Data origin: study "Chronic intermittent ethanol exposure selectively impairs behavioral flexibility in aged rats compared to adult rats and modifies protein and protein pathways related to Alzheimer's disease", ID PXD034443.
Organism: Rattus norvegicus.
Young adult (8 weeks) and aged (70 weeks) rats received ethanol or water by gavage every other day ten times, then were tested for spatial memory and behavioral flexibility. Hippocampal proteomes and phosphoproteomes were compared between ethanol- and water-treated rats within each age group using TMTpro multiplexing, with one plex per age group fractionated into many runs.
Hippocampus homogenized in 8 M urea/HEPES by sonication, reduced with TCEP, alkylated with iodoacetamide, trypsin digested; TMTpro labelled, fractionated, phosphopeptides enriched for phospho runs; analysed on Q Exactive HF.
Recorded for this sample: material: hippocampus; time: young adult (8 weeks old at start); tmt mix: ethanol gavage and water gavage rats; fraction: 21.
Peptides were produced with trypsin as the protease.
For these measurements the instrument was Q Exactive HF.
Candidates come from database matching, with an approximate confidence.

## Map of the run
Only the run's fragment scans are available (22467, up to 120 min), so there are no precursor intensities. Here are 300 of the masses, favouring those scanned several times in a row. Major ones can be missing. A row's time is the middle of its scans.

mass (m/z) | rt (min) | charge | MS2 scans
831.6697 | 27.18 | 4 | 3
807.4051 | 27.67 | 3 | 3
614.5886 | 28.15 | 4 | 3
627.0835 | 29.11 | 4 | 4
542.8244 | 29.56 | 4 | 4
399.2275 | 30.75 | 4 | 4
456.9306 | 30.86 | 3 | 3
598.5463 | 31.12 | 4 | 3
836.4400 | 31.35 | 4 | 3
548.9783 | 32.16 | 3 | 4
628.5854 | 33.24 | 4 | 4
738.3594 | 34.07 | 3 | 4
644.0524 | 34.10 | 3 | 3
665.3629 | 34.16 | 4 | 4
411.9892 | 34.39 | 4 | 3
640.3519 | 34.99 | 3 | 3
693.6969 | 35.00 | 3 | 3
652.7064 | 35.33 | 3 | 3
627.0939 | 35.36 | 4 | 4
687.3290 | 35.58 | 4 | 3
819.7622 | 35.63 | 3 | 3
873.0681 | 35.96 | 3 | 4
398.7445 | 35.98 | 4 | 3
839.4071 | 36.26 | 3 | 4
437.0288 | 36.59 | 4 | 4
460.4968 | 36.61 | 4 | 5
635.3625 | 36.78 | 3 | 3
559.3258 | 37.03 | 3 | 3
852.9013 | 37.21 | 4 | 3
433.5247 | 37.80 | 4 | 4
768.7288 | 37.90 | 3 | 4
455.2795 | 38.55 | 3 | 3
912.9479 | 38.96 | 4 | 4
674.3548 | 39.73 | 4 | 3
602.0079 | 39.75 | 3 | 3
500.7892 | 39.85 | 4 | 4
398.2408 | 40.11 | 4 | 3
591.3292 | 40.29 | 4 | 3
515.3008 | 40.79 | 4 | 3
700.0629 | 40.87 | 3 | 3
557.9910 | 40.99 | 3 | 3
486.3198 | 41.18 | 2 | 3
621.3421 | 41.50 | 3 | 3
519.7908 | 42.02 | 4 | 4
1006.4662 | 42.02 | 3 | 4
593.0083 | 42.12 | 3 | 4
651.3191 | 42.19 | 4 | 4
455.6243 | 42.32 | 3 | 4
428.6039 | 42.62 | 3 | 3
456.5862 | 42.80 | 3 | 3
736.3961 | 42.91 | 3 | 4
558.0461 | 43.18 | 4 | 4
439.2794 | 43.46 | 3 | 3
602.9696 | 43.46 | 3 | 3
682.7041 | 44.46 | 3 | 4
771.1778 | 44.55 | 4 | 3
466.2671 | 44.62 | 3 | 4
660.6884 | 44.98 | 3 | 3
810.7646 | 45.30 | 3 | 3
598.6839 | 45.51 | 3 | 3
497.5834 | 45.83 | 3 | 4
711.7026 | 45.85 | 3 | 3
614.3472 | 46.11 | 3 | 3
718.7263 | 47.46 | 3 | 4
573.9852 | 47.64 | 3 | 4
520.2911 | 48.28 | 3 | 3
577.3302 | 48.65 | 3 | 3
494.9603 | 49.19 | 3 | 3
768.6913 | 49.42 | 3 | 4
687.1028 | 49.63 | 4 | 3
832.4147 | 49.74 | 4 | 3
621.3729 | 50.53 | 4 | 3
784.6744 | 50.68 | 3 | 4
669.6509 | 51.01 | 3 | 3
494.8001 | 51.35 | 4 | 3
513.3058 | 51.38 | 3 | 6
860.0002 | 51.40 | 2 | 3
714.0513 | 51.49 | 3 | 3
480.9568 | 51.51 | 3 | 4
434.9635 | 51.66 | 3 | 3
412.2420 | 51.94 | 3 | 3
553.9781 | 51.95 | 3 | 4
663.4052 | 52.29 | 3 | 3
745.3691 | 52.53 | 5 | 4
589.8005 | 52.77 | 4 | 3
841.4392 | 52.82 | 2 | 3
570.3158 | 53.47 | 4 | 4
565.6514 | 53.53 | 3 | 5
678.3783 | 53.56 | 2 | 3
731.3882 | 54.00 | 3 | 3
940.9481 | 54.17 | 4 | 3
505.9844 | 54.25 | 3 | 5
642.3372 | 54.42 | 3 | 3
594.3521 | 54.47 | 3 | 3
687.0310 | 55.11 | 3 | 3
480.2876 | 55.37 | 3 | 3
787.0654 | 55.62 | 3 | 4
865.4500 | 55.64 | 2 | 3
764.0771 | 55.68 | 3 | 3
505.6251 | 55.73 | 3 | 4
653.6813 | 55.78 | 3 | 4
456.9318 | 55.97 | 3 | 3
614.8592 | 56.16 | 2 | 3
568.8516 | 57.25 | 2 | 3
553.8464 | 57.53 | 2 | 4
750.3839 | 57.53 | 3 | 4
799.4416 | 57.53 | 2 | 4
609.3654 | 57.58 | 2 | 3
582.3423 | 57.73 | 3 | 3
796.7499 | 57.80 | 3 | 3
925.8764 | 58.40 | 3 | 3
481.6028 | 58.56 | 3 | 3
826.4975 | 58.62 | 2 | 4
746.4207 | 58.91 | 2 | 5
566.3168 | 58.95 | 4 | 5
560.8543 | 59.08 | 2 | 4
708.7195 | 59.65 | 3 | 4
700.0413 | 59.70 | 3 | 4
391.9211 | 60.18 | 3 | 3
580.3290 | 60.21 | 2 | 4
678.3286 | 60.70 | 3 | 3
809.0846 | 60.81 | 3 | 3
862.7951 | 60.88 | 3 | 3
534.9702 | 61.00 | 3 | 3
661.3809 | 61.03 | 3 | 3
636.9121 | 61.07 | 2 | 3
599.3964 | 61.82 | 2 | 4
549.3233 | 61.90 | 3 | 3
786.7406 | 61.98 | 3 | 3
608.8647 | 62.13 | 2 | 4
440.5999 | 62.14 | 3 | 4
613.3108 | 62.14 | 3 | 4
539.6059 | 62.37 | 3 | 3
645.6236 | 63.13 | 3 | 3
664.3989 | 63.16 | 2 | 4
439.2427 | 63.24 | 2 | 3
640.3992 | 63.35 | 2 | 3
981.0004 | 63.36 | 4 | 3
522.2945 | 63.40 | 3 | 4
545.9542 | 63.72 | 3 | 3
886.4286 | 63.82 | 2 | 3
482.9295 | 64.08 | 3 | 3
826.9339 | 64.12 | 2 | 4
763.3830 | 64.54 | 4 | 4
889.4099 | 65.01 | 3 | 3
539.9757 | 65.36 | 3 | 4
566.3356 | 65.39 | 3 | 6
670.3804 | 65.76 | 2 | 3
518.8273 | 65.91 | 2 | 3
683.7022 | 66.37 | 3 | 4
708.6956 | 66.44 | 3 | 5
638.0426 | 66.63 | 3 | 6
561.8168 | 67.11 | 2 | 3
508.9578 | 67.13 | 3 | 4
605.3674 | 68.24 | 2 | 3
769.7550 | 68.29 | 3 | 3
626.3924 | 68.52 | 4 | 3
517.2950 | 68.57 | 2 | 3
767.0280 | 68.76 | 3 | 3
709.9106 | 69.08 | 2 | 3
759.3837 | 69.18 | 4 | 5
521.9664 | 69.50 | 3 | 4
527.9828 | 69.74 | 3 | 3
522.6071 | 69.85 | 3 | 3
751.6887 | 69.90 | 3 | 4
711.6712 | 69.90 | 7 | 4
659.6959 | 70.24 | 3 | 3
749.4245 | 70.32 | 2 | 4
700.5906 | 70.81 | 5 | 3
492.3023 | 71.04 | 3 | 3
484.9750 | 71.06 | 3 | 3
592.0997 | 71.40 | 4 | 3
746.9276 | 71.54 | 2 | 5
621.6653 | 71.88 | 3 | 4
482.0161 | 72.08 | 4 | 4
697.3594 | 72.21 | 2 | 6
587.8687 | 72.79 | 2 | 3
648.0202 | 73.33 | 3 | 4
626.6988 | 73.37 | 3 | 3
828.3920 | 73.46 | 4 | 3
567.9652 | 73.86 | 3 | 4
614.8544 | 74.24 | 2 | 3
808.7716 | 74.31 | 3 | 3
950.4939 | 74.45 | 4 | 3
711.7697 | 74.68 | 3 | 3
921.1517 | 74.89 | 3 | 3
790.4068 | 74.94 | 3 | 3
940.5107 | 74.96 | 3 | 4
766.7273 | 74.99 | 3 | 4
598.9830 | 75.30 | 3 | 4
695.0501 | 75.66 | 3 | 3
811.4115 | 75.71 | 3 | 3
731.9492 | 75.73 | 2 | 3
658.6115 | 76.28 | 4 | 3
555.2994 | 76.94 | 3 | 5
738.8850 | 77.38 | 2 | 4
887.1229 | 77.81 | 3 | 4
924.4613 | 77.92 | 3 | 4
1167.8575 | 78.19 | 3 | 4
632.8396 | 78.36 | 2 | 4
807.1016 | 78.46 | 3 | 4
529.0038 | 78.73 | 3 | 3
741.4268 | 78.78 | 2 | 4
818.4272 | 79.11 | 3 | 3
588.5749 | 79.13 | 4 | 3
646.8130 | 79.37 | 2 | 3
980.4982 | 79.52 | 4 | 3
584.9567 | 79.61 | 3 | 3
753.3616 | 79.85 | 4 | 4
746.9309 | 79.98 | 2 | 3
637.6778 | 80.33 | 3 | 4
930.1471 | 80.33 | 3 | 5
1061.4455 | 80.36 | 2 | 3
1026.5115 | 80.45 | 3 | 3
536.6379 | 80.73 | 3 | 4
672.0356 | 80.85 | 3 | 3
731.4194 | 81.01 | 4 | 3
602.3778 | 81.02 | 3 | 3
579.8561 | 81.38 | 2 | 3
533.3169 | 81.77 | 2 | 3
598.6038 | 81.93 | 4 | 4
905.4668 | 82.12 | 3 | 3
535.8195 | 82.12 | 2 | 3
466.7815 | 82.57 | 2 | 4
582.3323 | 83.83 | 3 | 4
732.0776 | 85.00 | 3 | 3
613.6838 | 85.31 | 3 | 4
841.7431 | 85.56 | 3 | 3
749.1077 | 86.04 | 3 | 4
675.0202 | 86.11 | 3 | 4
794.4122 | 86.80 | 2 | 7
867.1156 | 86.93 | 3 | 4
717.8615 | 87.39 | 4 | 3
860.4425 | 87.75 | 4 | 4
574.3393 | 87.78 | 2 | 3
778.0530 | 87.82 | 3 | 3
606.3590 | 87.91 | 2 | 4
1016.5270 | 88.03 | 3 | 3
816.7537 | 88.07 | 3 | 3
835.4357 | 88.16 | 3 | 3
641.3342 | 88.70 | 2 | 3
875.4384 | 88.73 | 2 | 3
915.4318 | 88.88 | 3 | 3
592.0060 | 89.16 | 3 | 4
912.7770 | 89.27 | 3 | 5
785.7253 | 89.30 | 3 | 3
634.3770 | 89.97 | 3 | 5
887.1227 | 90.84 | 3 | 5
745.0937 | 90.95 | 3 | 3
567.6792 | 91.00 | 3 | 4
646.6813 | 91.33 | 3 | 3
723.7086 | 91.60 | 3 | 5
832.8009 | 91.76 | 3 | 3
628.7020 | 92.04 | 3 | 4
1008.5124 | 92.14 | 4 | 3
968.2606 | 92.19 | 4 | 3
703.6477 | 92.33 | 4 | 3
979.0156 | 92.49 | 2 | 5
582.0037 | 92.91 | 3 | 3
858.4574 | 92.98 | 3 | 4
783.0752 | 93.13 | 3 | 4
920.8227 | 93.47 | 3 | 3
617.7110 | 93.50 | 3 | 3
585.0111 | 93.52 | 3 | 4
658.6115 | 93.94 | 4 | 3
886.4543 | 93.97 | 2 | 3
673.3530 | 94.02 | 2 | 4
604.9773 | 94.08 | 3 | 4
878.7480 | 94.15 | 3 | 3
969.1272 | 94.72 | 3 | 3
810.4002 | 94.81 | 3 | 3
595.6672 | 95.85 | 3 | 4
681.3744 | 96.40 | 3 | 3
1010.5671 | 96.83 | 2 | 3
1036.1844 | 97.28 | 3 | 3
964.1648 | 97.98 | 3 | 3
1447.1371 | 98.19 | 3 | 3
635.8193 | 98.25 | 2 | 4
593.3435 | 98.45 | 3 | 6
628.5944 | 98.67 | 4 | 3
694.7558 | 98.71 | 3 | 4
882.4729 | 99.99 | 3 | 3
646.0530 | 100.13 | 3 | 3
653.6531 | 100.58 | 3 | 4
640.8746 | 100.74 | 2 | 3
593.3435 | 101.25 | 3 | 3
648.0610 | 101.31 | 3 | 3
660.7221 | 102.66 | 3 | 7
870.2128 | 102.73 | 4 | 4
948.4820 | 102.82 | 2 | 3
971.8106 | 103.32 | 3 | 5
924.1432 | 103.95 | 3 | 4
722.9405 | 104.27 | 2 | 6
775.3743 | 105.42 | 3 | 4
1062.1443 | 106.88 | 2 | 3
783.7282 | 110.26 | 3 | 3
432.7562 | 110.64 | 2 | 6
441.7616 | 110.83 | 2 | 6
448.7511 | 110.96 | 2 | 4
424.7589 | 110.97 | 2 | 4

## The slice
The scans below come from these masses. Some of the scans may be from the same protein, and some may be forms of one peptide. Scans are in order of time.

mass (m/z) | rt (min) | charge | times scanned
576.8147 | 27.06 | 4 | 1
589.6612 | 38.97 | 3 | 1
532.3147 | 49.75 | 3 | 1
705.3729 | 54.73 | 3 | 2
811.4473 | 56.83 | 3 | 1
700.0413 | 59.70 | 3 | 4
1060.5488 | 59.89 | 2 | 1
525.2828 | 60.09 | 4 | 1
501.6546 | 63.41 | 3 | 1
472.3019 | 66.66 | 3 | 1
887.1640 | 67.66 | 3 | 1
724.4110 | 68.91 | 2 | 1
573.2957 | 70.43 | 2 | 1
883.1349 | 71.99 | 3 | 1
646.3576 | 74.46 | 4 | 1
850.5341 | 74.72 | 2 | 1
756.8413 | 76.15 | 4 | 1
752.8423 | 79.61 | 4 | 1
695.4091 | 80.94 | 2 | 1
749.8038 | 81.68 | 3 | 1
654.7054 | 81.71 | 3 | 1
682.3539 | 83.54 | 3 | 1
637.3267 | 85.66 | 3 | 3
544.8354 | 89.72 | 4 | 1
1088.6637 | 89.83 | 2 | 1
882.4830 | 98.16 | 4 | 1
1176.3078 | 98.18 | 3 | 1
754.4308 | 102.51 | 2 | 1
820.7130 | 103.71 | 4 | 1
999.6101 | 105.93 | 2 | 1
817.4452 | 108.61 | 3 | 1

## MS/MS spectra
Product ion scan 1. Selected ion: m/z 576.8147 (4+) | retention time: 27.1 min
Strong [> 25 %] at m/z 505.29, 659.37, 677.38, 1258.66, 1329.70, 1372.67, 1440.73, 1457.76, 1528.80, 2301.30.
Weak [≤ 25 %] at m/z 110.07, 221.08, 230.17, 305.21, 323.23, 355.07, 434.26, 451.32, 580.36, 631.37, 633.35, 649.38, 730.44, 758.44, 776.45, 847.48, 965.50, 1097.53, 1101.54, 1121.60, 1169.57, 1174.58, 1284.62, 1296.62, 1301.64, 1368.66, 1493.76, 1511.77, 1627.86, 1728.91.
Peptide: [+304.2071]-EAATVAQAHRPC[+57.0215]QEK[+304.2071]
Probability correct: 0.99
Close rivals: -
Assigned peaks: y1 451.32, y2 580.36, y5 965.50, y6 1121.60, y7 1258.66, y8 1329.70, y9 1457.76, y10 1528.80, y11 1627.86, y12 1728.91, b1 434.26, b2 505.29, b4 677.38, b5 776.45, b6 847.48, y9-NH3 1440.73, y10-NH3 1511.77, b4-H2O 659.37, b5-H2O 758.44, a4 649.38, imm(H) 110.07, whole tag 305.21

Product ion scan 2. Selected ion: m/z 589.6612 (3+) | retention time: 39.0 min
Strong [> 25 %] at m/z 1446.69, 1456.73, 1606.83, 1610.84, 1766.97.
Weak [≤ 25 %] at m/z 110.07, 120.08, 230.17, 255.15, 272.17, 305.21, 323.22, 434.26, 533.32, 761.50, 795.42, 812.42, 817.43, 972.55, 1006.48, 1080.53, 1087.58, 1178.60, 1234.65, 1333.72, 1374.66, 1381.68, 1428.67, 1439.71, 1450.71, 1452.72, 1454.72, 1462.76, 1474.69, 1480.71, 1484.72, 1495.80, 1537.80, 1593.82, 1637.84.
Peptide: [+304.2071]-EVFDND[-18.0106]GK[+304.2071]PR
Probability correct: 0.90
Close rivals: -
Assigned peaks: y2 272.17, y4 761.50, y6 972.55, y7 1087.58, y8 1234.65, y9 1333.72, b1 434.26, b2 533.32, b4 795.42, b6 1006.48, b8 1495.80, y2-NH3 255.15, p 1766.97, imm(F) 120.08, whole tag 305.21

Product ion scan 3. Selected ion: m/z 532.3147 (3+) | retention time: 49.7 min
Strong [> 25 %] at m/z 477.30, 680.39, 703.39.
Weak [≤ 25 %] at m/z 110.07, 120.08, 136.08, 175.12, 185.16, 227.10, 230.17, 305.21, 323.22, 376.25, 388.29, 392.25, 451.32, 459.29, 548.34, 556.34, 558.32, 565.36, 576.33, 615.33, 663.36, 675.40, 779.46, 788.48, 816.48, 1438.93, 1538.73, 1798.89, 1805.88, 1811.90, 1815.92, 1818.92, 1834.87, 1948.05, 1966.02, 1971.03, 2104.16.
Peptide: [+304.2071]-ATPEIVDNK[+304.2071]
Probability correct: 0.99
Close rivals: -
Assigned peaks: y1 451.32, y2 565.36, y3 680.39, y4 779.46, b1 376.25, b2 477.30, b4 703.39, b5 816.48, y2-NH3 548.34, y3-NH3 663.36, b2-H2O 459.29, b3-H2O 556.34, a4 675.40, a5 788.48, int. PE 227.10, whole tag 305.21

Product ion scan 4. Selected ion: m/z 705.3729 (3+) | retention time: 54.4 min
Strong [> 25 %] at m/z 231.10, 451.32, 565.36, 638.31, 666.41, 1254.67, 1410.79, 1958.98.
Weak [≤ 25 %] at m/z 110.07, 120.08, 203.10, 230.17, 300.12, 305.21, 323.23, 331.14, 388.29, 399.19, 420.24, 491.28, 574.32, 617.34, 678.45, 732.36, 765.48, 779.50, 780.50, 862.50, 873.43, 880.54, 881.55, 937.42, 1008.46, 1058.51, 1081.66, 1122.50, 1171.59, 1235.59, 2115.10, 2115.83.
Peptide: [+304.2071]-DAM[+15.9949]PSDANLNSINK[+304.2071]
Probability correct: 0.99
Close rivals: -
Assigned peaks: y1 451.32, y2 565.36, y3 678.45, y4 765.48, b1 420.24, b2 491.28, b3 638.31, b6 937.42, b7 1008.46, b8 1122.50, b9 1235.59, b3-CH4SO 574.32, b6-CH4SO 873.43, b8-CH4SO 1058.51, b9-CH4SO 1171.59, int. PSD 300.12, whole tag 305.21

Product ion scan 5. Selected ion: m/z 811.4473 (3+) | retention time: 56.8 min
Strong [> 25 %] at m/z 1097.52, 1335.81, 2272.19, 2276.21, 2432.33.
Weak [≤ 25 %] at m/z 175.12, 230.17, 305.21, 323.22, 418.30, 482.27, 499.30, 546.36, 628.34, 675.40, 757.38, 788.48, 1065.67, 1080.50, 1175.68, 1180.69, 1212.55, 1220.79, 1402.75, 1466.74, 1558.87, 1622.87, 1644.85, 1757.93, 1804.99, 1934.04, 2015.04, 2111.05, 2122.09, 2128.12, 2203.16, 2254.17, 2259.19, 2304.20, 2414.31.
Peptide: [+304.2071]-LQELK[+304.2071]DPNEEEPNIR
Probability correct: 0.99
Close rivals: -
Assigned peaks: y1 175.12, y4 499.30, y5 628.34, y6 757.38, y9 1097.52, y10 1212.55, y11 1644.85, y12 1757.93, y14 2015.04, b1 418.30, b2 546.36, b3 675.40, b4 788.48, b5 1220.79, b6 1335.81, b10 1804.99, b11 1934.04, y4-NH3 482.27, y9-NH3 1080.50, b13-NH3 2128.12, p 2432.33, whole tag 305.21

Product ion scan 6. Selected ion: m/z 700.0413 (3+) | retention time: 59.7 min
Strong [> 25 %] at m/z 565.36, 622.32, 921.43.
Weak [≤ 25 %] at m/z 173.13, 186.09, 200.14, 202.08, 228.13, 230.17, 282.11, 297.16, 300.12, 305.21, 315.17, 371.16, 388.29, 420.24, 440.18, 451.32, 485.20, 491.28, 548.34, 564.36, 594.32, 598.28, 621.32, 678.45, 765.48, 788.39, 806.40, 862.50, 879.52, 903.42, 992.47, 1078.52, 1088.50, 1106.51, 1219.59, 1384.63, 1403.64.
Against scan 4, this peptide measures about 15.99 Da lighter. Shared peaks include that scan's b1, b2, y1, y2, y3 and y4. Moved by the same mass: that scan's b3 to 622.32, b6 to 921.43, b7 to 992.47, b8 to 1106.51, b9 to 1219.59.
Peptide: [+304.2071]-DAMPSDANLNSINK[+304.2071]
Probability correct: 0.99
Close rivals: -
Assigned peaks: y1 451.32, y2 565.36, y3 678.45, y4 765.48, y5 879.52, b1 420.24, b2 491.28, b3 622.32, b5 806.40, b6 921.43, b7 992.47, b8 1106.51, b9 1219.59, y2-NH3 548.34, y5-NH3 862.50, b5-H2O 788.39, b6-H2O 903.42, b8-H2O 1088.50, b11-NH3 1403.64, a3 594.32, a8 1078.52, int. AN 186.09, int. NL-CO 200.14, int. NS 202.08, int. NL 228.13, int. PSD-H2O 282.11, int. LNS-H2O 297.16, int. PSD 300.12, int. LNS 315.17, int. PSDA 371.16, int. PSDAN 485.20, int. PSDANL 598.28, whole tag 305.21

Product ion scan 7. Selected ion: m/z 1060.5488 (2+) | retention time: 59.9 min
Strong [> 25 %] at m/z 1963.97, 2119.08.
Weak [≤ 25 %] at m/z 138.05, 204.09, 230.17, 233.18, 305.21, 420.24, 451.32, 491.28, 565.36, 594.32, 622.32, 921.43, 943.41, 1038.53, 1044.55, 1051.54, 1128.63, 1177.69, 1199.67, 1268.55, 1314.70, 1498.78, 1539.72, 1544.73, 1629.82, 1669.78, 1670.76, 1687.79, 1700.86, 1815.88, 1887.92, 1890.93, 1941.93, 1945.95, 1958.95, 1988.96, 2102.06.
Compared with scan 6, the neutral mass is about 21.98 Da heavier. Recurring here: that scan's b1, b2, b3, y1 and y2. Shifted by that mass: scan 6's b6 to 943.41.
Peptide: [+304.2071]-DAMPSDANLNSINK[+304.2071] plus a sodium ion in place of a proton (+21.982 Da), site not determined
Probability correct: 0.90
Close rivals: -
Assigned peaks: y1 451.32, y2 565.36, y8 1177.69, y9 1314.70, y11 1498.78, y12 1629.82, y13 1700.86, b1 420.24, b2 491.28, b3 622.32, b6 943.41, b13 1669.78, a3 594.32, p-H2O^2 1051.54, whole tag 305.21

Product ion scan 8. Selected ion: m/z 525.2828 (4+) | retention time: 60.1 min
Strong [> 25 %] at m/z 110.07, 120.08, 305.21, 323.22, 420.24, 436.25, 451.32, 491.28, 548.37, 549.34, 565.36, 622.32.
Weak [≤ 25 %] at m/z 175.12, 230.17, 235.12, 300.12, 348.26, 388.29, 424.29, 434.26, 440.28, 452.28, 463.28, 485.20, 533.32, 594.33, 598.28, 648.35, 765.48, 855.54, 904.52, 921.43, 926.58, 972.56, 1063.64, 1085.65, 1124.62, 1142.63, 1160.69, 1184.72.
The same neutral mass as scan 6, at another charge and at about the same time. The peaks in common include that scan's b1, b2, b3, b6, y1, y2 and y4.
Peptide: [+304.2071]-DAMPSDANLNSINK[+304.2071]
Probability correct: 0.99
Close rivals: -
Assigned peaks: y1 451.32, y2 565.36, y4 765.48, b1 420.24, b2 491.28, b3 622.32, b6 921.43, a2 463.28, a3 594.33, int. PSD 300.12, int. PSDAN 485.20, int. PSDANL 598.28, whole tag 305.21

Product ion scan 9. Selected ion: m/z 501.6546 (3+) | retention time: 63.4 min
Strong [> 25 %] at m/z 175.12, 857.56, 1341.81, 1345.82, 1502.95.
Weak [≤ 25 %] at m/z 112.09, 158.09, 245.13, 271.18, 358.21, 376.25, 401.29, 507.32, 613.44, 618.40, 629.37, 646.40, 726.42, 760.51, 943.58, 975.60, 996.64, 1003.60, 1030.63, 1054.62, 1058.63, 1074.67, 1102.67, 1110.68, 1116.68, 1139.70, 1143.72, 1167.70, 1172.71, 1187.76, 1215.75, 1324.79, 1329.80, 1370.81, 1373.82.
Peptide: [+304.2071]-ANRPFLVLIR
Probability correct: 0.99
Close rivals: -
Assigned peaks: y1 175.12, y3 401.29, y5 613.44, y6 760.51, y7 857.56, b1 376.25, b3 646.40, b6 1003.60, b7 1102.67, b8 1215.75, y1-NH3 158.09, y2-NH3 271.18, y8-NH3 996.64, y9-NH3 1110.68, b3-NH3 629.37, b4-NH3 726.42, a3 618.40, a6 975.60, a7 1074.67, a8 1187.76, p 1502.95, int. PFL 358.21, imm(R-NH3) 112.09

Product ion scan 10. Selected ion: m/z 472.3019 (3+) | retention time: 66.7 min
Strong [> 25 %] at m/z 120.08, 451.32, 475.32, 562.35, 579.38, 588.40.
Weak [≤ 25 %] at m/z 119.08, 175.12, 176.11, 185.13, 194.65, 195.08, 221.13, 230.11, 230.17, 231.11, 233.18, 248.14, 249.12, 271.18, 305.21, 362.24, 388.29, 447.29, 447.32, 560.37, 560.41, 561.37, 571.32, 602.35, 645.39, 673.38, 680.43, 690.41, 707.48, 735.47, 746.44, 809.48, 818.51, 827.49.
Peptide: [+304.2071]-ILGFTQK[+304.2071]
Probability correct: 0.35
Close rivals: [+304.2071]-ILGTFQK[+304.2071] - 0.30; [+304.2071]-IGLTFQK[+304.2071] - 0.10
The order of two neighbouring residues is in doubt.
Assigned peaks (first sequence): y1 451.32, y2 579.38, y3 680.43, y4 827.49, b3 588.40, b4 735.47, y2-H2O 561.37, y2-NH3 562.35, y4-H2O 809.48, b5-H2O 818.51, a3 560.41, a4 707.48, int. FT-CO 221.13, int. TQ 230.11, int. FT-H2O 231.11, int. FT 249.12, imm(F) 120.08, whole tag 305.21

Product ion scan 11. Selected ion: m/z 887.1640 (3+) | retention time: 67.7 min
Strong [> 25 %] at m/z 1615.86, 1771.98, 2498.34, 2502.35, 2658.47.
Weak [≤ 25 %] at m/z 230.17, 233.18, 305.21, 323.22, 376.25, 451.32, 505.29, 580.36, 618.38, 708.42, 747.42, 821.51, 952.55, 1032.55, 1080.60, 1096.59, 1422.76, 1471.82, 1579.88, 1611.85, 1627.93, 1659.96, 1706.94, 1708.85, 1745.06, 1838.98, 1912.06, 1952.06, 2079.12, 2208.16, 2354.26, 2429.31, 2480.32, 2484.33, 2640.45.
Peptide: [+304.2071]-AELEGLDK[+304.2071]DQMLQEK[+304.2071]
Probability correct: 0.99
Close rivals: -
Assigned peaks: y1 451.32, y2 580.36, y3 708.42, y4 821.51, y5 952.55, y6 1080.60, y8 1627.93, b1 376.25, b2 505.29, b3 618.38, b4 747.42, b7 1032.55, b9 1579.88, b11 1838.98, b12 1952.06, whole tag 305.21

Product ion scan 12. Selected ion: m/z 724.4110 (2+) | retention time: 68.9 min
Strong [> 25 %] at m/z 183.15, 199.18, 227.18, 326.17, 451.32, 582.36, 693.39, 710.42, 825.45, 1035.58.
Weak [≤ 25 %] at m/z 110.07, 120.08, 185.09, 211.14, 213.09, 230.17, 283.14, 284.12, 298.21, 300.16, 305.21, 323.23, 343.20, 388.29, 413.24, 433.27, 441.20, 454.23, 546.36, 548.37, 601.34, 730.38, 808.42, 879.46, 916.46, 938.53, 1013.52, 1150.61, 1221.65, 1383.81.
Peptide: ILADPLDQMK[+304.2071]
Probability correct: 0.99
Close rivals: -
Assigned peaks: y1 451.32, y2 582.36, y3 710.42, y4 825.45, y5 938.53, y6 1035.58, y7 1150.61, y8 1221.65, b2 227.18, b3 298.21, b4 413.24, y3-NH3 693.39, y4-NH3 808.42, a2 199.18, int. PL-CO 183.15, int. DP-CO 185.09, int. PL 211.14, int. DP 213.09, int. ADP 284.12, int. LAD 300.16, int. DPL 326.17, int. DPLD 441.20, int. PLDQ 454.23, whole tag 305.21

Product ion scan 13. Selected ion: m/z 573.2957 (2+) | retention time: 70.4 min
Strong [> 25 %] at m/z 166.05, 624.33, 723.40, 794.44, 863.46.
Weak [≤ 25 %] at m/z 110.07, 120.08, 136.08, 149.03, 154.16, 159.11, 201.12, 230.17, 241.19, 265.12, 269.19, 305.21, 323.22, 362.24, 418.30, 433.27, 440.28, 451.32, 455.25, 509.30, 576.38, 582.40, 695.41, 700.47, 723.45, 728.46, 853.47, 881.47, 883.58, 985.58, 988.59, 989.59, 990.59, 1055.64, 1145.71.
Peptide: [+304.2071]-GFDVASVM[+15.9949]
Probability correct: 0.99
Close rivals: -
Assigned peaks: y1 166.05, y2 265.12, b1 362.24, b2 509.30, b3 624.33, b4 723.40, b5 794.44, b6 881.47, y2-CH4SO 201.12, b6-H2O 863.46, a4 695.41, a6 853.47, imm(F) 120.08, whole tag 305.21

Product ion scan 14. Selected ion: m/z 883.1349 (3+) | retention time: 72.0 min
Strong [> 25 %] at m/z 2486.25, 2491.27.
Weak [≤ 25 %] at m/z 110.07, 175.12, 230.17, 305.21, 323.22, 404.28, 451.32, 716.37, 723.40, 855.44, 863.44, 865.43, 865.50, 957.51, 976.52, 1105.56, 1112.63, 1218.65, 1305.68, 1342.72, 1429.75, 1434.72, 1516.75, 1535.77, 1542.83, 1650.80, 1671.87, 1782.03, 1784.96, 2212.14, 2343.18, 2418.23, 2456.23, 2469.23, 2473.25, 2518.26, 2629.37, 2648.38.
Peptide: [+304.2071]-MK[+304.2071]EDTESLEIFQNEVAR
Probability correct: 0.99
Close rivals: -
Assigned peaks: y1 175.12, y6 716.37, y7 863.44, y8 976.52, y9 1105.56, y10 1218.65, y11 1305.68, y12 1434.72, y13 1535.77, y14 1650.80, y16 2212.14, b4 1112.63, b6 1342.72, b7 1429.75, b8 1542.83, b9 1671.87, b10 1784.96, b11-H2O^2 957.51, whole tag 305.21

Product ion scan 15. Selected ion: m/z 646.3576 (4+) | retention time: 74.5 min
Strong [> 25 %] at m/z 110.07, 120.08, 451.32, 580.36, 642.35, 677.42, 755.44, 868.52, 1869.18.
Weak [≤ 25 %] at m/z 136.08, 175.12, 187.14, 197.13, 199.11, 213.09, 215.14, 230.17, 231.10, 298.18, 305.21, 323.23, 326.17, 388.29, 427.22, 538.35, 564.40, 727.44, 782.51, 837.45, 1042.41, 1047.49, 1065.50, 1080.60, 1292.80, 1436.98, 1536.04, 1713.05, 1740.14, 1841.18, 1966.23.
Peptide: ITLTEIGPPVMTATHETIPEK[+304.2071]
Probability correct: 0.60
Close rivals: -
Assigned peaks: y1 451.32, y2 580.36, y3 677.42, b2 215.14, b2-H2O 197.13, b16-H2O^2 837.45, a2 187.14, imm(H) 110.07, whole tag 305.21

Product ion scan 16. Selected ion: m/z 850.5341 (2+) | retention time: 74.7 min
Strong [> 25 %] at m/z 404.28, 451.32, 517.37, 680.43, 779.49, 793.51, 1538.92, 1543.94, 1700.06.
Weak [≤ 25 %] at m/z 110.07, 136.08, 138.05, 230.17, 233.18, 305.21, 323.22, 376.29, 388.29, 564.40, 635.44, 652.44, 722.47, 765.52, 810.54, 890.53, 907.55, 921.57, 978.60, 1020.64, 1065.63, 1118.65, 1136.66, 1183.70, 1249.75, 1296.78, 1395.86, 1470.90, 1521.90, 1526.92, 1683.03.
Peptide: [+304.2071]-VIYLQGSALK[+304.2071]
Probability correct: 0.99
Close rivals: -
Assigned peaks: y1 451.32, y2 564.40, y3 635.44, y4 722.47, y5 779.49, y6 907.55, y7 1020.64, y8 1183.70, y9 1296.78, b1 404.28, b2 517.37, b3 680.43, b4 793.51, b5 921.57, b6 978.60, b7 1065.63, b8 1136.66, b9 1249.75, y6-NH3 890.53, b8-H2O 1118.65, a1 376.29, a3 652.44, a4 765.52, p 1700.06, imm(Y) 136.08, whole tag 305.21

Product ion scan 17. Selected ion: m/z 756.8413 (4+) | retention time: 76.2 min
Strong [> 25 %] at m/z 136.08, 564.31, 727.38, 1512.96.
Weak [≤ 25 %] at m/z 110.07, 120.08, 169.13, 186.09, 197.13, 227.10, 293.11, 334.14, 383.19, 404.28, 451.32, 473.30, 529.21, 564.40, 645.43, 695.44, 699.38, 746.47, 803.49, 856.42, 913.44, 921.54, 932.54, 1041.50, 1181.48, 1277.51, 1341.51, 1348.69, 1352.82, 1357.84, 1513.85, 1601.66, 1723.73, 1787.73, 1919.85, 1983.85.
Peptide: [+304.2071]-VC[+57.0215]YEGQPVGEFIC[+57.0215]C[+57.0215]LQNHPEHM[+15.9949]
Probability correct: 0.95
Close rivals: -
Assigned peaks: y4 529.21, y9 1181.48, y10 1341.51, y12 1601.66, y14 1787.73, y16 1983.85, b1 404.28, b2 564.31, b3 727.38, b4 856.42, b5 913.44, b6 1041.50, y10-CH4SO 1277.51, y14-CH4SO 1723.73, y16-CH4SO 1919.85, a3 699.38, int. PV-CO 169.13, int. GQ 186.09, int. PV 197.13, int. PE 227.10, int. YE 293.11, int. GEF 334.14, int. PVGE 383.19, imm(H) 110.07, imm(F) 120.08, imm(Y) 136.08

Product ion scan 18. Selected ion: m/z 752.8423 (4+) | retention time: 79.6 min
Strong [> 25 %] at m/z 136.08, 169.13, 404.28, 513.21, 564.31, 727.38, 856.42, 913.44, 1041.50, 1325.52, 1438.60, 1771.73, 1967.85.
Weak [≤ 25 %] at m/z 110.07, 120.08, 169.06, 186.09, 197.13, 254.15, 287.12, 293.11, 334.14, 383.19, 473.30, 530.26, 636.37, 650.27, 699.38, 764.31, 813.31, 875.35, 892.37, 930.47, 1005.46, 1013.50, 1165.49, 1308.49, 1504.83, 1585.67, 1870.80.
Relative to scan 17, the neutral mass is about 16.00 Da lighter. Recurring here: that scan's b1, b2, b3, b4, b5 and b6. Shifted by that mass: that scan's y4 to 513.21, y9 to 1165.49, y10 to 1325.52, y12 to 1585.67, y14 to 1771.73.
Peptide: [+304.2071]-VC[+57.0215]YEGQPVGEFIC[+57.0215]C[+57.0215]LQNHPEHM
Probability correct: 0.99
Close rivals: -
Assigned peaks: y2 287.12, y4 513.21, y5 650.27, y6 764.31, y7 892.37, y8 1005.46, y9 1165.49, y10 1325.52, y11 1438.60, y12 1585.67, y14 1771.73, y15 1870.80, y16 1967.85, b1 404.28, b2 564.31, b3 727.38, b4 856.42, b5 913.44, b6 1041.50, y7-NH3 875.35, y10-NH3 1308.49, a3 699.38, a6 1013.50, int. PV-CO 169.13, int. GQ 186.09, int. PV 197.13, int. PVG 254.15, int. YE 293.11, int. GEF 334.14, int. PVGE 383.19, int. PVGEF 530.26, imm(H) 110.07, imm(F) 120.08, imm(Y) 136.08

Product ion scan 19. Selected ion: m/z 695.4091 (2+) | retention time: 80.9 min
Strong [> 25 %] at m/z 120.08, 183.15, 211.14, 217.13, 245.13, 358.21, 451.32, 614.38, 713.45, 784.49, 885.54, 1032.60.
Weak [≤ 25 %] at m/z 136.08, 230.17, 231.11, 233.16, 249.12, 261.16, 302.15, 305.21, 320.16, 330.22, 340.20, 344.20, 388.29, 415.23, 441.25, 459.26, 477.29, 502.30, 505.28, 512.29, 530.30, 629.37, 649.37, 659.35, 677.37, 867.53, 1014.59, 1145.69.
Peptide: FPLFTAVYK[+304.2071]
Probability correct: 0.99
Close rivals: -
Assigned peaks: y1 451.32, y2 614.38, y3 713.45, y4 784.49, y5 885.54, y6 1032.60, y7 1145.69, b2 245.13, b3 358.21, b4 505.28, b6 677.37, y5-H2O 867.53, y6-H2O 1014.59, b3-H2O 340.20, b6-H2O 659.35, a2 217.13, a3 330.22, a4 477.29, a6 649.37, int. PL-CO 183.15, int. PL 211.14, int. FT-H2O 231.11, int. LF-CO 233.16, int. FT 249.12, int. LF 261.16, int. FTA-H2O 302.15, int. FTA 320.16, int. PLFT 459.26, int. PLFTA 530.30, int. PLFTAV 629.37, imm(F) 120.08, imm(Y) 136.08, whole tag 305.21

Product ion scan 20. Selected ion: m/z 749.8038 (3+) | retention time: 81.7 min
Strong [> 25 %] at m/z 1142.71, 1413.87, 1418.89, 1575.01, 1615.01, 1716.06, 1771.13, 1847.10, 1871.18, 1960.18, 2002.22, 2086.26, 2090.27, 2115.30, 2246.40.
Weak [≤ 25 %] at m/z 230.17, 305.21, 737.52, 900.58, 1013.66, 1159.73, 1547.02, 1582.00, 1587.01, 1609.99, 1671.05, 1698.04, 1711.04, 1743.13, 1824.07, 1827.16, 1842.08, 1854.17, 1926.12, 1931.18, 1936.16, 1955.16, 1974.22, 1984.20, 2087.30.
Peptide: [+304.2071]-K[+304.2071]YLEK[+304.2071]PVTMLL
Probability correct: 0.99
Close rivals: -
Assigned peaks: b1 737.52, b2 900.58, b3 1013.66, b4 1142.71, b5 1575.01, b7 1771.13, b8-H2O 1854.17, a5 1547.02, a7 1743.13, whole tag 305.21

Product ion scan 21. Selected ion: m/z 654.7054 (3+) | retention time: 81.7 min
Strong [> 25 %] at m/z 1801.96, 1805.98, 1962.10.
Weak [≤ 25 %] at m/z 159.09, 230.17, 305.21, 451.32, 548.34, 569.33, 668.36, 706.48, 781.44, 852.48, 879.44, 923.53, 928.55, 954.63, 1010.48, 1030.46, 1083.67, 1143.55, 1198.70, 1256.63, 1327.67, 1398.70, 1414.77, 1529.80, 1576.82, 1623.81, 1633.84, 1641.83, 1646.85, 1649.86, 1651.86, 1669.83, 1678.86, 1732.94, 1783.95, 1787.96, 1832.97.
Peptide: [+304.2071]-GSVSEDELIAAIK[+304.2071] with a sodium ion in place of a proton (+21.982 Da) (unlocalised)
Probability correct: 0.40
Close rivals: -
Assigned peaks: y1 451.32, y4 706.48, y7 1083.67, y8 1198.70, y10 1414.77, b3 548.34, b6 879.44, b7 1030.46, b8 1143.55, b9 1256.63, b10 1327.67, b11 1398.70, p 1962.10, whole tag 305.21

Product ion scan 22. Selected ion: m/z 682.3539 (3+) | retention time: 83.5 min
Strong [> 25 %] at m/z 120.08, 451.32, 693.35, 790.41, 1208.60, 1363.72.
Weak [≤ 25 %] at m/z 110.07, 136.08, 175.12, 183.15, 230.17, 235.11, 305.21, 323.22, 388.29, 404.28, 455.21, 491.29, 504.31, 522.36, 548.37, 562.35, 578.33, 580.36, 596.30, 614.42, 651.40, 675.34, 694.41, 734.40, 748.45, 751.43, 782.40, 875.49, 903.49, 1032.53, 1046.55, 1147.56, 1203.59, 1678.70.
Peptide: [+304.2071]-WSDPLEDFGNEK[+304.2071]
Probability correct: 0.99
Close rivals: -
Assigned peaks: y1 451.32, y2 580.36, y3 694.41, y4 751.43, b1 491.29, b2 578.33, b3 693.35, b4 790.41, b5 903.49, b6 1032.53, b7 1147.56, y2-H2O 562.35, y4-NH3 734.40, b3-H2O 675.34, a5 875.49, int. DPLE 455.21, imm(F) 120.08, whole tag 305.21

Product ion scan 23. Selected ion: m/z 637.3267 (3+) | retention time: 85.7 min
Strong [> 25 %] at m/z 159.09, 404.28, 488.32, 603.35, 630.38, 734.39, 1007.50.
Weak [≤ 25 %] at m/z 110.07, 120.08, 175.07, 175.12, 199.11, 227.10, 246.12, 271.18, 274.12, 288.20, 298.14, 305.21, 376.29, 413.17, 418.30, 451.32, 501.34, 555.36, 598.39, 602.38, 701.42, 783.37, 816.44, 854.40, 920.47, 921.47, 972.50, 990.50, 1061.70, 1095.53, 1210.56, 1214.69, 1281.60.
Peptide: [+304.2071]-VPEAN[+0.9840]SSWMDTVIR
Probability correct: 0.99
Close rivals: -
Assigned peaks: y1 175.12, y2 288.20, y4 488.32, y5 603.35, y6 734.39, y7 920.47, y8 1007.50, b1 404.28, b2 501.34, b3 630.38, b4 701.42, b5 816.44, b7 990.50, y2-NH3 271.18, b7-H2O 972.50, a1 376.29, a3 602.38, int. SS 175.07, int. PE-CO 199.11, int. PE 227.10, int. SW-CO 246.12, int. SW 274.12, int. PEA 298.14, int. PEAN[+0.9840] 413.17, imm(W) 159.09, whole tag 305.21

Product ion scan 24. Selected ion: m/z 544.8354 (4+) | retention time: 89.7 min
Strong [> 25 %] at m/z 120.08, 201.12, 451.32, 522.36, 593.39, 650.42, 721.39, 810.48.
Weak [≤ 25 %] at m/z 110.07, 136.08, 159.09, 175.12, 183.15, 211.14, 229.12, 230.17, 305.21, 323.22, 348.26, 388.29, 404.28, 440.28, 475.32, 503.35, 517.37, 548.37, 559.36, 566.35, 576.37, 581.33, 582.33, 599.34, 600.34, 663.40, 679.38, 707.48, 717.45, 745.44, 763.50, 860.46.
Peptide: [+304.2071]-GLTPTGTLPLGVLSGGK[+304.2071]
Probability correct: 0.90
Close rivals: -
Assigned peaks: y1 451.32, y9^2 566.35, b2 475.32, b3 576.37, a3 548.37, whole tag 305.21

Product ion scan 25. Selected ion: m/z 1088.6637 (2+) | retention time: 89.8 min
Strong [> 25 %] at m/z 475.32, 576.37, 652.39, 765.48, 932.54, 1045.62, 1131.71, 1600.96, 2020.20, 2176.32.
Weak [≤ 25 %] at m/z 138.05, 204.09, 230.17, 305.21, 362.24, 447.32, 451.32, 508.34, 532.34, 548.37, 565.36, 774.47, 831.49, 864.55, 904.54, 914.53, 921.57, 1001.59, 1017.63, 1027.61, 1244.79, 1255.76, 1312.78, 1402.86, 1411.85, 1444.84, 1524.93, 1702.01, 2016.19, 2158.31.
The same neutral mass as scan 24, at another charge and at about the same time. Recurring here: that scan's b2, b3 and y1.
Peptide: [+304.2071]-GLTPTGTLPLGVLSGGK[+304.2071]
Probability correct: 0.99
Close rivals: -
Assigned peaks: y1 451.32, y2 508.34, y3 565.36, y4 652.39, y5 765.48, y6 864.55, y7 921.57, y9 1131.71, y10 1244.79, y12 1402.86, y14 1600.96, y15 1702.01, b1 362.24, b2 475.32, b3 576.37, b5 774.47, b6 831.49, b7 932.54, b8 1045.62, b10 1255.76, b11 1312.78, b12 1411.85, b13 1524.93, y7-NH3 904.54, y8-NH3 1017.63, b7-H2O 914.53, b8-H2O 1027.61, a2 447.32, a3 548.37, p 2176.32, whole tag 305.21

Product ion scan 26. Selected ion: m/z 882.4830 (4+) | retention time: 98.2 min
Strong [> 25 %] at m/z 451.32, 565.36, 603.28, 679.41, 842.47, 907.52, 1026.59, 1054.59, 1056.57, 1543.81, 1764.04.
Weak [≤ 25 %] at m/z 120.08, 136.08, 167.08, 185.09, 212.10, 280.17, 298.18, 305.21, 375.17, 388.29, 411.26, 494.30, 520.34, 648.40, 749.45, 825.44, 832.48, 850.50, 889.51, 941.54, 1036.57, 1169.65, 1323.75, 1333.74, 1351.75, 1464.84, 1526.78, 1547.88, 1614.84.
Peptide: K[+304.2071]SQTTGFPSLITIFSAPNYLDVYNNK[+304.2071]
Probability correct: 0.95
Close rivals: -
Assigned peaks: y1 451.32, y2 565.36, y3 679.41, y4 842.47, y5 941.54, y6 1056.57, y7 1169.65, y10 1543.81, y11 1614.84, b2 520.34, b3 648.40, b4 749.45, b5 850.50, b6 907.52, b7 1054.59, b10 1351.75, b11 1464.84, y4-NH3 825.44, y10-NH3 1526.78, b5-H2O 832.48, b6-H2O 889.51, b7-H2O 1036.57, b10-H2O 1333.74, b12-H2O 1547.88, a7 1026.59, a10 1323.75, int. PS-H2O 167.08, int. PS 185.09, int. PN 212.10, int. PSL-H2O 280.17, int. PSL 298.18, int. PNY 375.17, int. PSLI 411.26, int. PNYLD 603.28, imm(F) 120.08, imm(Y) 136.08, whole tag 305.21

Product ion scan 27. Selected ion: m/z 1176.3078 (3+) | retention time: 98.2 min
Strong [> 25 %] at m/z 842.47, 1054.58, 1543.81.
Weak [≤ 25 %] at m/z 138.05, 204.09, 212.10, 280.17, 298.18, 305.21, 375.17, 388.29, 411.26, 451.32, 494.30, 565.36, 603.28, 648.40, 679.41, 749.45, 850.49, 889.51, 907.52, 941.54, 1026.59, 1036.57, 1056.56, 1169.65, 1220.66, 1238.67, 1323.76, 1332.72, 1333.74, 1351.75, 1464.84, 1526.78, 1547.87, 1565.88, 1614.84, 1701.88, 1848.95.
Same neutral mass as scan 26, in a different charge state and at about the same time. Recurring here: scan 26's y2, y3, y4, y5, y6, y7, y10 and y11.
Peptide: K[+304.2071]SQTTGFPSLITIFSAPNYLDVYNNK[+304.2071]
Probability correct: 0.99
Close rivals: -
Assigned peaks: y1 451.32, y2 565.36, y3 679.41, y4 842.47, y5 941.54, y6 1056.56, y7 1169.65, y8 1332.72, y10 1543.81, y11 1614.84, y12 1701.88, y13 1848.95, b3 648.40, b4 749.45, b5 850.49, b6 907.52, b7 1054.58, b9 1238.67, b10 1351.75, b11 1464.84, b12 1565.88, y10-NH3 1526.78, b6-H2O 889.51, b7-H2O 1036.57, b9-H2O 1220.66, b10-H2O 1333.74, b12-H2O 1547.87, a7 1026.59, a10 1323.76, int. PN 212.10, int. PSL-H2O 280.17, int. PSL 298.18, int. PNY 375.17, int. PSLI 411.26, int. PNYLD 603.28, whole tag 305.21

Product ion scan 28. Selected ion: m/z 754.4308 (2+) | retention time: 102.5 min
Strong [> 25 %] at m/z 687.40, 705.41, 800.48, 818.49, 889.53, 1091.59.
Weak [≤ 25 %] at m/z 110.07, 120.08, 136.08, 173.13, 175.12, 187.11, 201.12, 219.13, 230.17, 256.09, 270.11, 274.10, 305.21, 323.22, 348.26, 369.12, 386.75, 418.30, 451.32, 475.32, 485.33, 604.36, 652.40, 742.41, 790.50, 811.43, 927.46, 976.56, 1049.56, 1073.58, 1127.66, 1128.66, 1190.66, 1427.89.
Peptide: [+304.2071]-GLETIASDVVSL
Probability correct: 0.98
Close rivals: -
Assigned peaks: y2 219.13, b2 475.32, b3 604.36, b4 705.41, b5 818.49, b6 889.53, b7 976.56, b8 1091.59, b9 1190.66, y2-H2O 201.12, b4-H2O 687.40, b5-H2O 800.48, b8-H2O 1073.58, a5 790.50, int. VS 187.11, int. ASD-H2O 256.09, int. ASD 274.10, whole tag 305.21

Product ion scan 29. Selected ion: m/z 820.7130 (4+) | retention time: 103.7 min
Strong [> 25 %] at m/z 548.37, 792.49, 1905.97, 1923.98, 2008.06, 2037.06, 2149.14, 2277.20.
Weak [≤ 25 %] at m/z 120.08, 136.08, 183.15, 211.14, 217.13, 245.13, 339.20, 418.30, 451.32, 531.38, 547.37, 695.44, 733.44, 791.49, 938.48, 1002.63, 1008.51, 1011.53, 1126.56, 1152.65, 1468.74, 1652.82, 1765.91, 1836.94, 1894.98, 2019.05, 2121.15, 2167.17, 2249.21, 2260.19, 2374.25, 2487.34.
Peptide: [+304.2071]-LLSDYDDWRPSLASLLQPIPFPK[+304.2071]
Probability correct: 0.99
Close rivals: -
Assigned peaks: y1 451.32, y2 548.37, y3 695.44, y4 792.49, y6 1002.63, b1 418.30, b2 531.38, b4 733.44, b6 1011.53, b7 1126.56, b9 1468.74, b11 1652.82, b12 1765.91, b13 1836.94, b14 1923.98, b15 2037.06, b14-H2O 1905.97, b15-H2O 2019.05, b17-H2O 2260.19, int. PI-CO 183.15, int. PI 211.14, int. PF-CO 217.13, int. PF 245.13, int. LQP 339.20, imm(F) 120.08, imm(Y) 136.08

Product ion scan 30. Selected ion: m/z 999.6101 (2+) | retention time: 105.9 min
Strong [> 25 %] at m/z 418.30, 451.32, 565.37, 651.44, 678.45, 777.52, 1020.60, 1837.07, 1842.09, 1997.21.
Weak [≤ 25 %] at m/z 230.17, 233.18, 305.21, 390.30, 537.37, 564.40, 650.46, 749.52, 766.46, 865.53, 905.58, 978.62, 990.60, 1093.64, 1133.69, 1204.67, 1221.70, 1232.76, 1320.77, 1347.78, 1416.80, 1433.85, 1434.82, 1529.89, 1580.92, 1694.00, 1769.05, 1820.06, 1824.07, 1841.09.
Peptide: [+304.2071]-LFLVQDLVDSLK[+304.2071]
Probability correct: 0.99
Close rivals: -
Assigned peaks: y1 451.32, y2 564.40, y3 651.44, y4 766.46, y5 865.53, y6 978.62, y7 1093.64, y8 1221.70, y9 1320.77, y10 1433.85, y11 1580.92, b1 418.30, b2 565.37, b3 678.45, b4 777.52, b5 905.58, b6 1020.60, b7 1133.69, b8 1232.76, b9 1347.78, b10 1434.82, y8-NH3 1204.67, b10-H2O 1416.80, b11-H2O 1529.89, a1 390.30, a2 537.37, a3 650.46, a4 749.52, p-H2O^2 990.60, whole tag 305.21

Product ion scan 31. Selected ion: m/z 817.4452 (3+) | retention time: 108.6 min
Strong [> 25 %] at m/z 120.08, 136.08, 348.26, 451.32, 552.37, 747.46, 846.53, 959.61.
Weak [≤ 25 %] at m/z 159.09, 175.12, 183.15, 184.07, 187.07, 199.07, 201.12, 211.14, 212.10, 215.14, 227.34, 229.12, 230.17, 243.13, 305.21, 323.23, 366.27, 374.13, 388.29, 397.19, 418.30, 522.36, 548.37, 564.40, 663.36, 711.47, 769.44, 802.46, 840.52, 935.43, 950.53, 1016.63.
Peptide: [+304.2071]-LISEVIGESLGIPM[+15.9949]SVLMGAN
Probability correct: 0.45
Close rivals: [+304.2071]-LISEVIGESLGIPMSVLM[+15.9949]GAN - 0.40
These differ only in where the modification sits.
Assigned peaks (first sequence): y9 935.43, b1 418.30, b4 747.46, b5 846.53, b6 959.61, b7 1016.63, y2-NH3 187.07, whole tag 305.21

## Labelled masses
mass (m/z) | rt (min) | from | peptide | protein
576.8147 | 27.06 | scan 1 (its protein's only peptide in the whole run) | [+304.2071]-EAATVAQAHRPC[+57.0215]QEK[+304.2071] | Irak4 (rests on one peptide)
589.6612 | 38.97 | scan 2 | [+304.2071]-EVFDND[-18.0106]GK[+304.2071]PR | Ppp3ca
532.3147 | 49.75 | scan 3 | [+304.2071]-ATPEIVDNK[+304.2071] | Flnb
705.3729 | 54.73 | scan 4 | [+304.2071]-DAM[+15.9949]PSDANLNSINK[+304.2071] | Ppp3ca
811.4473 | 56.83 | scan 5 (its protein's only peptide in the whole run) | [+304.2071]-LQELK[+304.2071]DPNEEEPNIR | Def8 (rests on one peptide)
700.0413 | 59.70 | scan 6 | [+304.2071]-DAMPSDANLNSINK[+304.2071] | Ppp3ca
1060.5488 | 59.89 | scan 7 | [+304.2071]-DAMPSDANLNSINK[+304.2071] with a sodium ion in place of a proton (+21.982 Da) (unlocalised) | Ppp3ca
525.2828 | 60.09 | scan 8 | [+304.2071]-DAMPSDANLNSINK[+304.2071] | Ppp3ca
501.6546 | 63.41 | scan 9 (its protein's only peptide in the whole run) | [+304.2071]-ANRPFLVLIR | Antithrombin-III (A6ID68) (rests on one peptide)
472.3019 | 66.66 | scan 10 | [+304.2071]-ILGFTQK[+304.2071] (only a guess) | -
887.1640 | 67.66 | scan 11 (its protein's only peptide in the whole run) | [+304.2071]-AELEGLDK[+304.2071]DQMLQEK[+304.2071] | Mrtfa (rests on one peptide)
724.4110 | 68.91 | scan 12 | ILADPLDQMK[+304.2071] | Rtn1
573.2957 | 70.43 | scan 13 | [+304.2071]-GFDVASVM[+15.9949] | Dlat
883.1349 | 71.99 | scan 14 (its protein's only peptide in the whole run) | [+304.2071]-MK[+304.2071]EDTESLEIFQNEVAR | Erp44 (rests on one peptide)
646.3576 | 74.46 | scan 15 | ITLTEIGPPVMTATHETIPEK[+304.2071] (uncertain) | Rtn1, if the peptide is right
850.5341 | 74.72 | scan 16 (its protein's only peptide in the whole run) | [+304.2071]-VIYLQGSALK[+304.2071] | Kcnt1 (or a close relative) (rests on one peptide)
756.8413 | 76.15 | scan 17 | [+304.2071]-VC[+57.0215]YEGQPVGEFIC[+57.0215]C[+57.0215]LQNHPEHM[+15.9949] | Gpd1
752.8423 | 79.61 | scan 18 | [+304.2071]-VC[+57.0215]YEGQPVGEFIC[+57.0215]C[+57.0215]LQNHPEHM | Gpd1
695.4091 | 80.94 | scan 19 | FPLFTAVYK[+304.2071] | Gpd1
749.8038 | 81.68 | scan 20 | [+304.2071]-K[+304.2071]YLEK[+304.2071]PVTMLL | Dlat
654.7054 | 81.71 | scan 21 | [+304.2071]-GSVSEDELIAAIK[+304.2071] with a sodium ion in place of a proton (+21.982 Da) (unlocalised) (only a guess) | Rtn1, if the peptide is right
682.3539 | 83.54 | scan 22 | [+304.2071]-WSDPLEDFGNEK[+304.2071] | Ppp3ca
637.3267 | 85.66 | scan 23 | [+304.2071]-VPEAN[+0.9840]SSWMDTVIR | Dlat
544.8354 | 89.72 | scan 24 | [+304.2071]-GLTPTGTLPLGVLSGGK[+304.2071] | a variant or close relative of Ppp3ca
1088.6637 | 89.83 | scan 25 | [+304.2071]-GLTPTGTLPLGVLSGGK[+304.2071] | a variant or close relative of Ppp3ca
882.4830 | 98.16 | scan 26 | K[+304.2071]SQTTGFPSLITIFSAPNYLDVYNNK[+304.2071] | Ppp3ca (or a close relative)
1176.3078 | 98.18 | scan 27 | K[+304.2071]SQTTGFPSLITIFSAPNYLDVYNNK[+304.2071] | Ppp3ca (or a close relative)
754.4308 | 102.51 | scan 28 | [+304.2071]-GLETIASDVVSL | Dlat
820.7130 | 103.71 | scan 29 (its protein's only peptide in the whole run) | [+304.2071]-LLSDYDDWRPSLASLLQPIPFPK[+304.2071] | Cmip (rests on one peptide)
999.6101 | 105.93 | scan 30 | [+304.2071]-LFLVQDLVDSLK[+304.2071] | Rtn1
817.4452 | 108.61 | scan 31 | [+304.2071]-LISEVIGESLGIPM[+15.9949]SVLMGAN (site uncertain) | Gpd1

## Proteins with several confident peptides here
- Scans 2, 4, 6, 7, 8, 22, 24, 25, 26 and 27: 5 peptides of Protein phosphatase 3 catalytic subunit alpha (Ppp3ca, P63329) or of its close relatives.
- Scans 12 and 30: 2 peptides of Reticulon-1 (Rtn1, Q64548). These scans cover residues 179-188 and 694-705 of its 777 residues. Scans 15 and 21 may belong here too.
- Scans 13, 20, 23 and 28: 4 peptides of Dihydrolipoyllysine-residue acetyltransferase component of pyruvate dehydrogenase complex, mitochondrial (Dlat, P08461). These scans cover residues 476-489, 518-529, 590-597 and 622-632 of its 632 residues.
- Scans 17, 18, 19 and 31: 3 peptides of Glycerol-3-phosphate dehydrogenase [NAD(+)], cytoplasmic (Gpd1, O35077). These scans cover residues 131-151 and 319-349 of its 349 residues.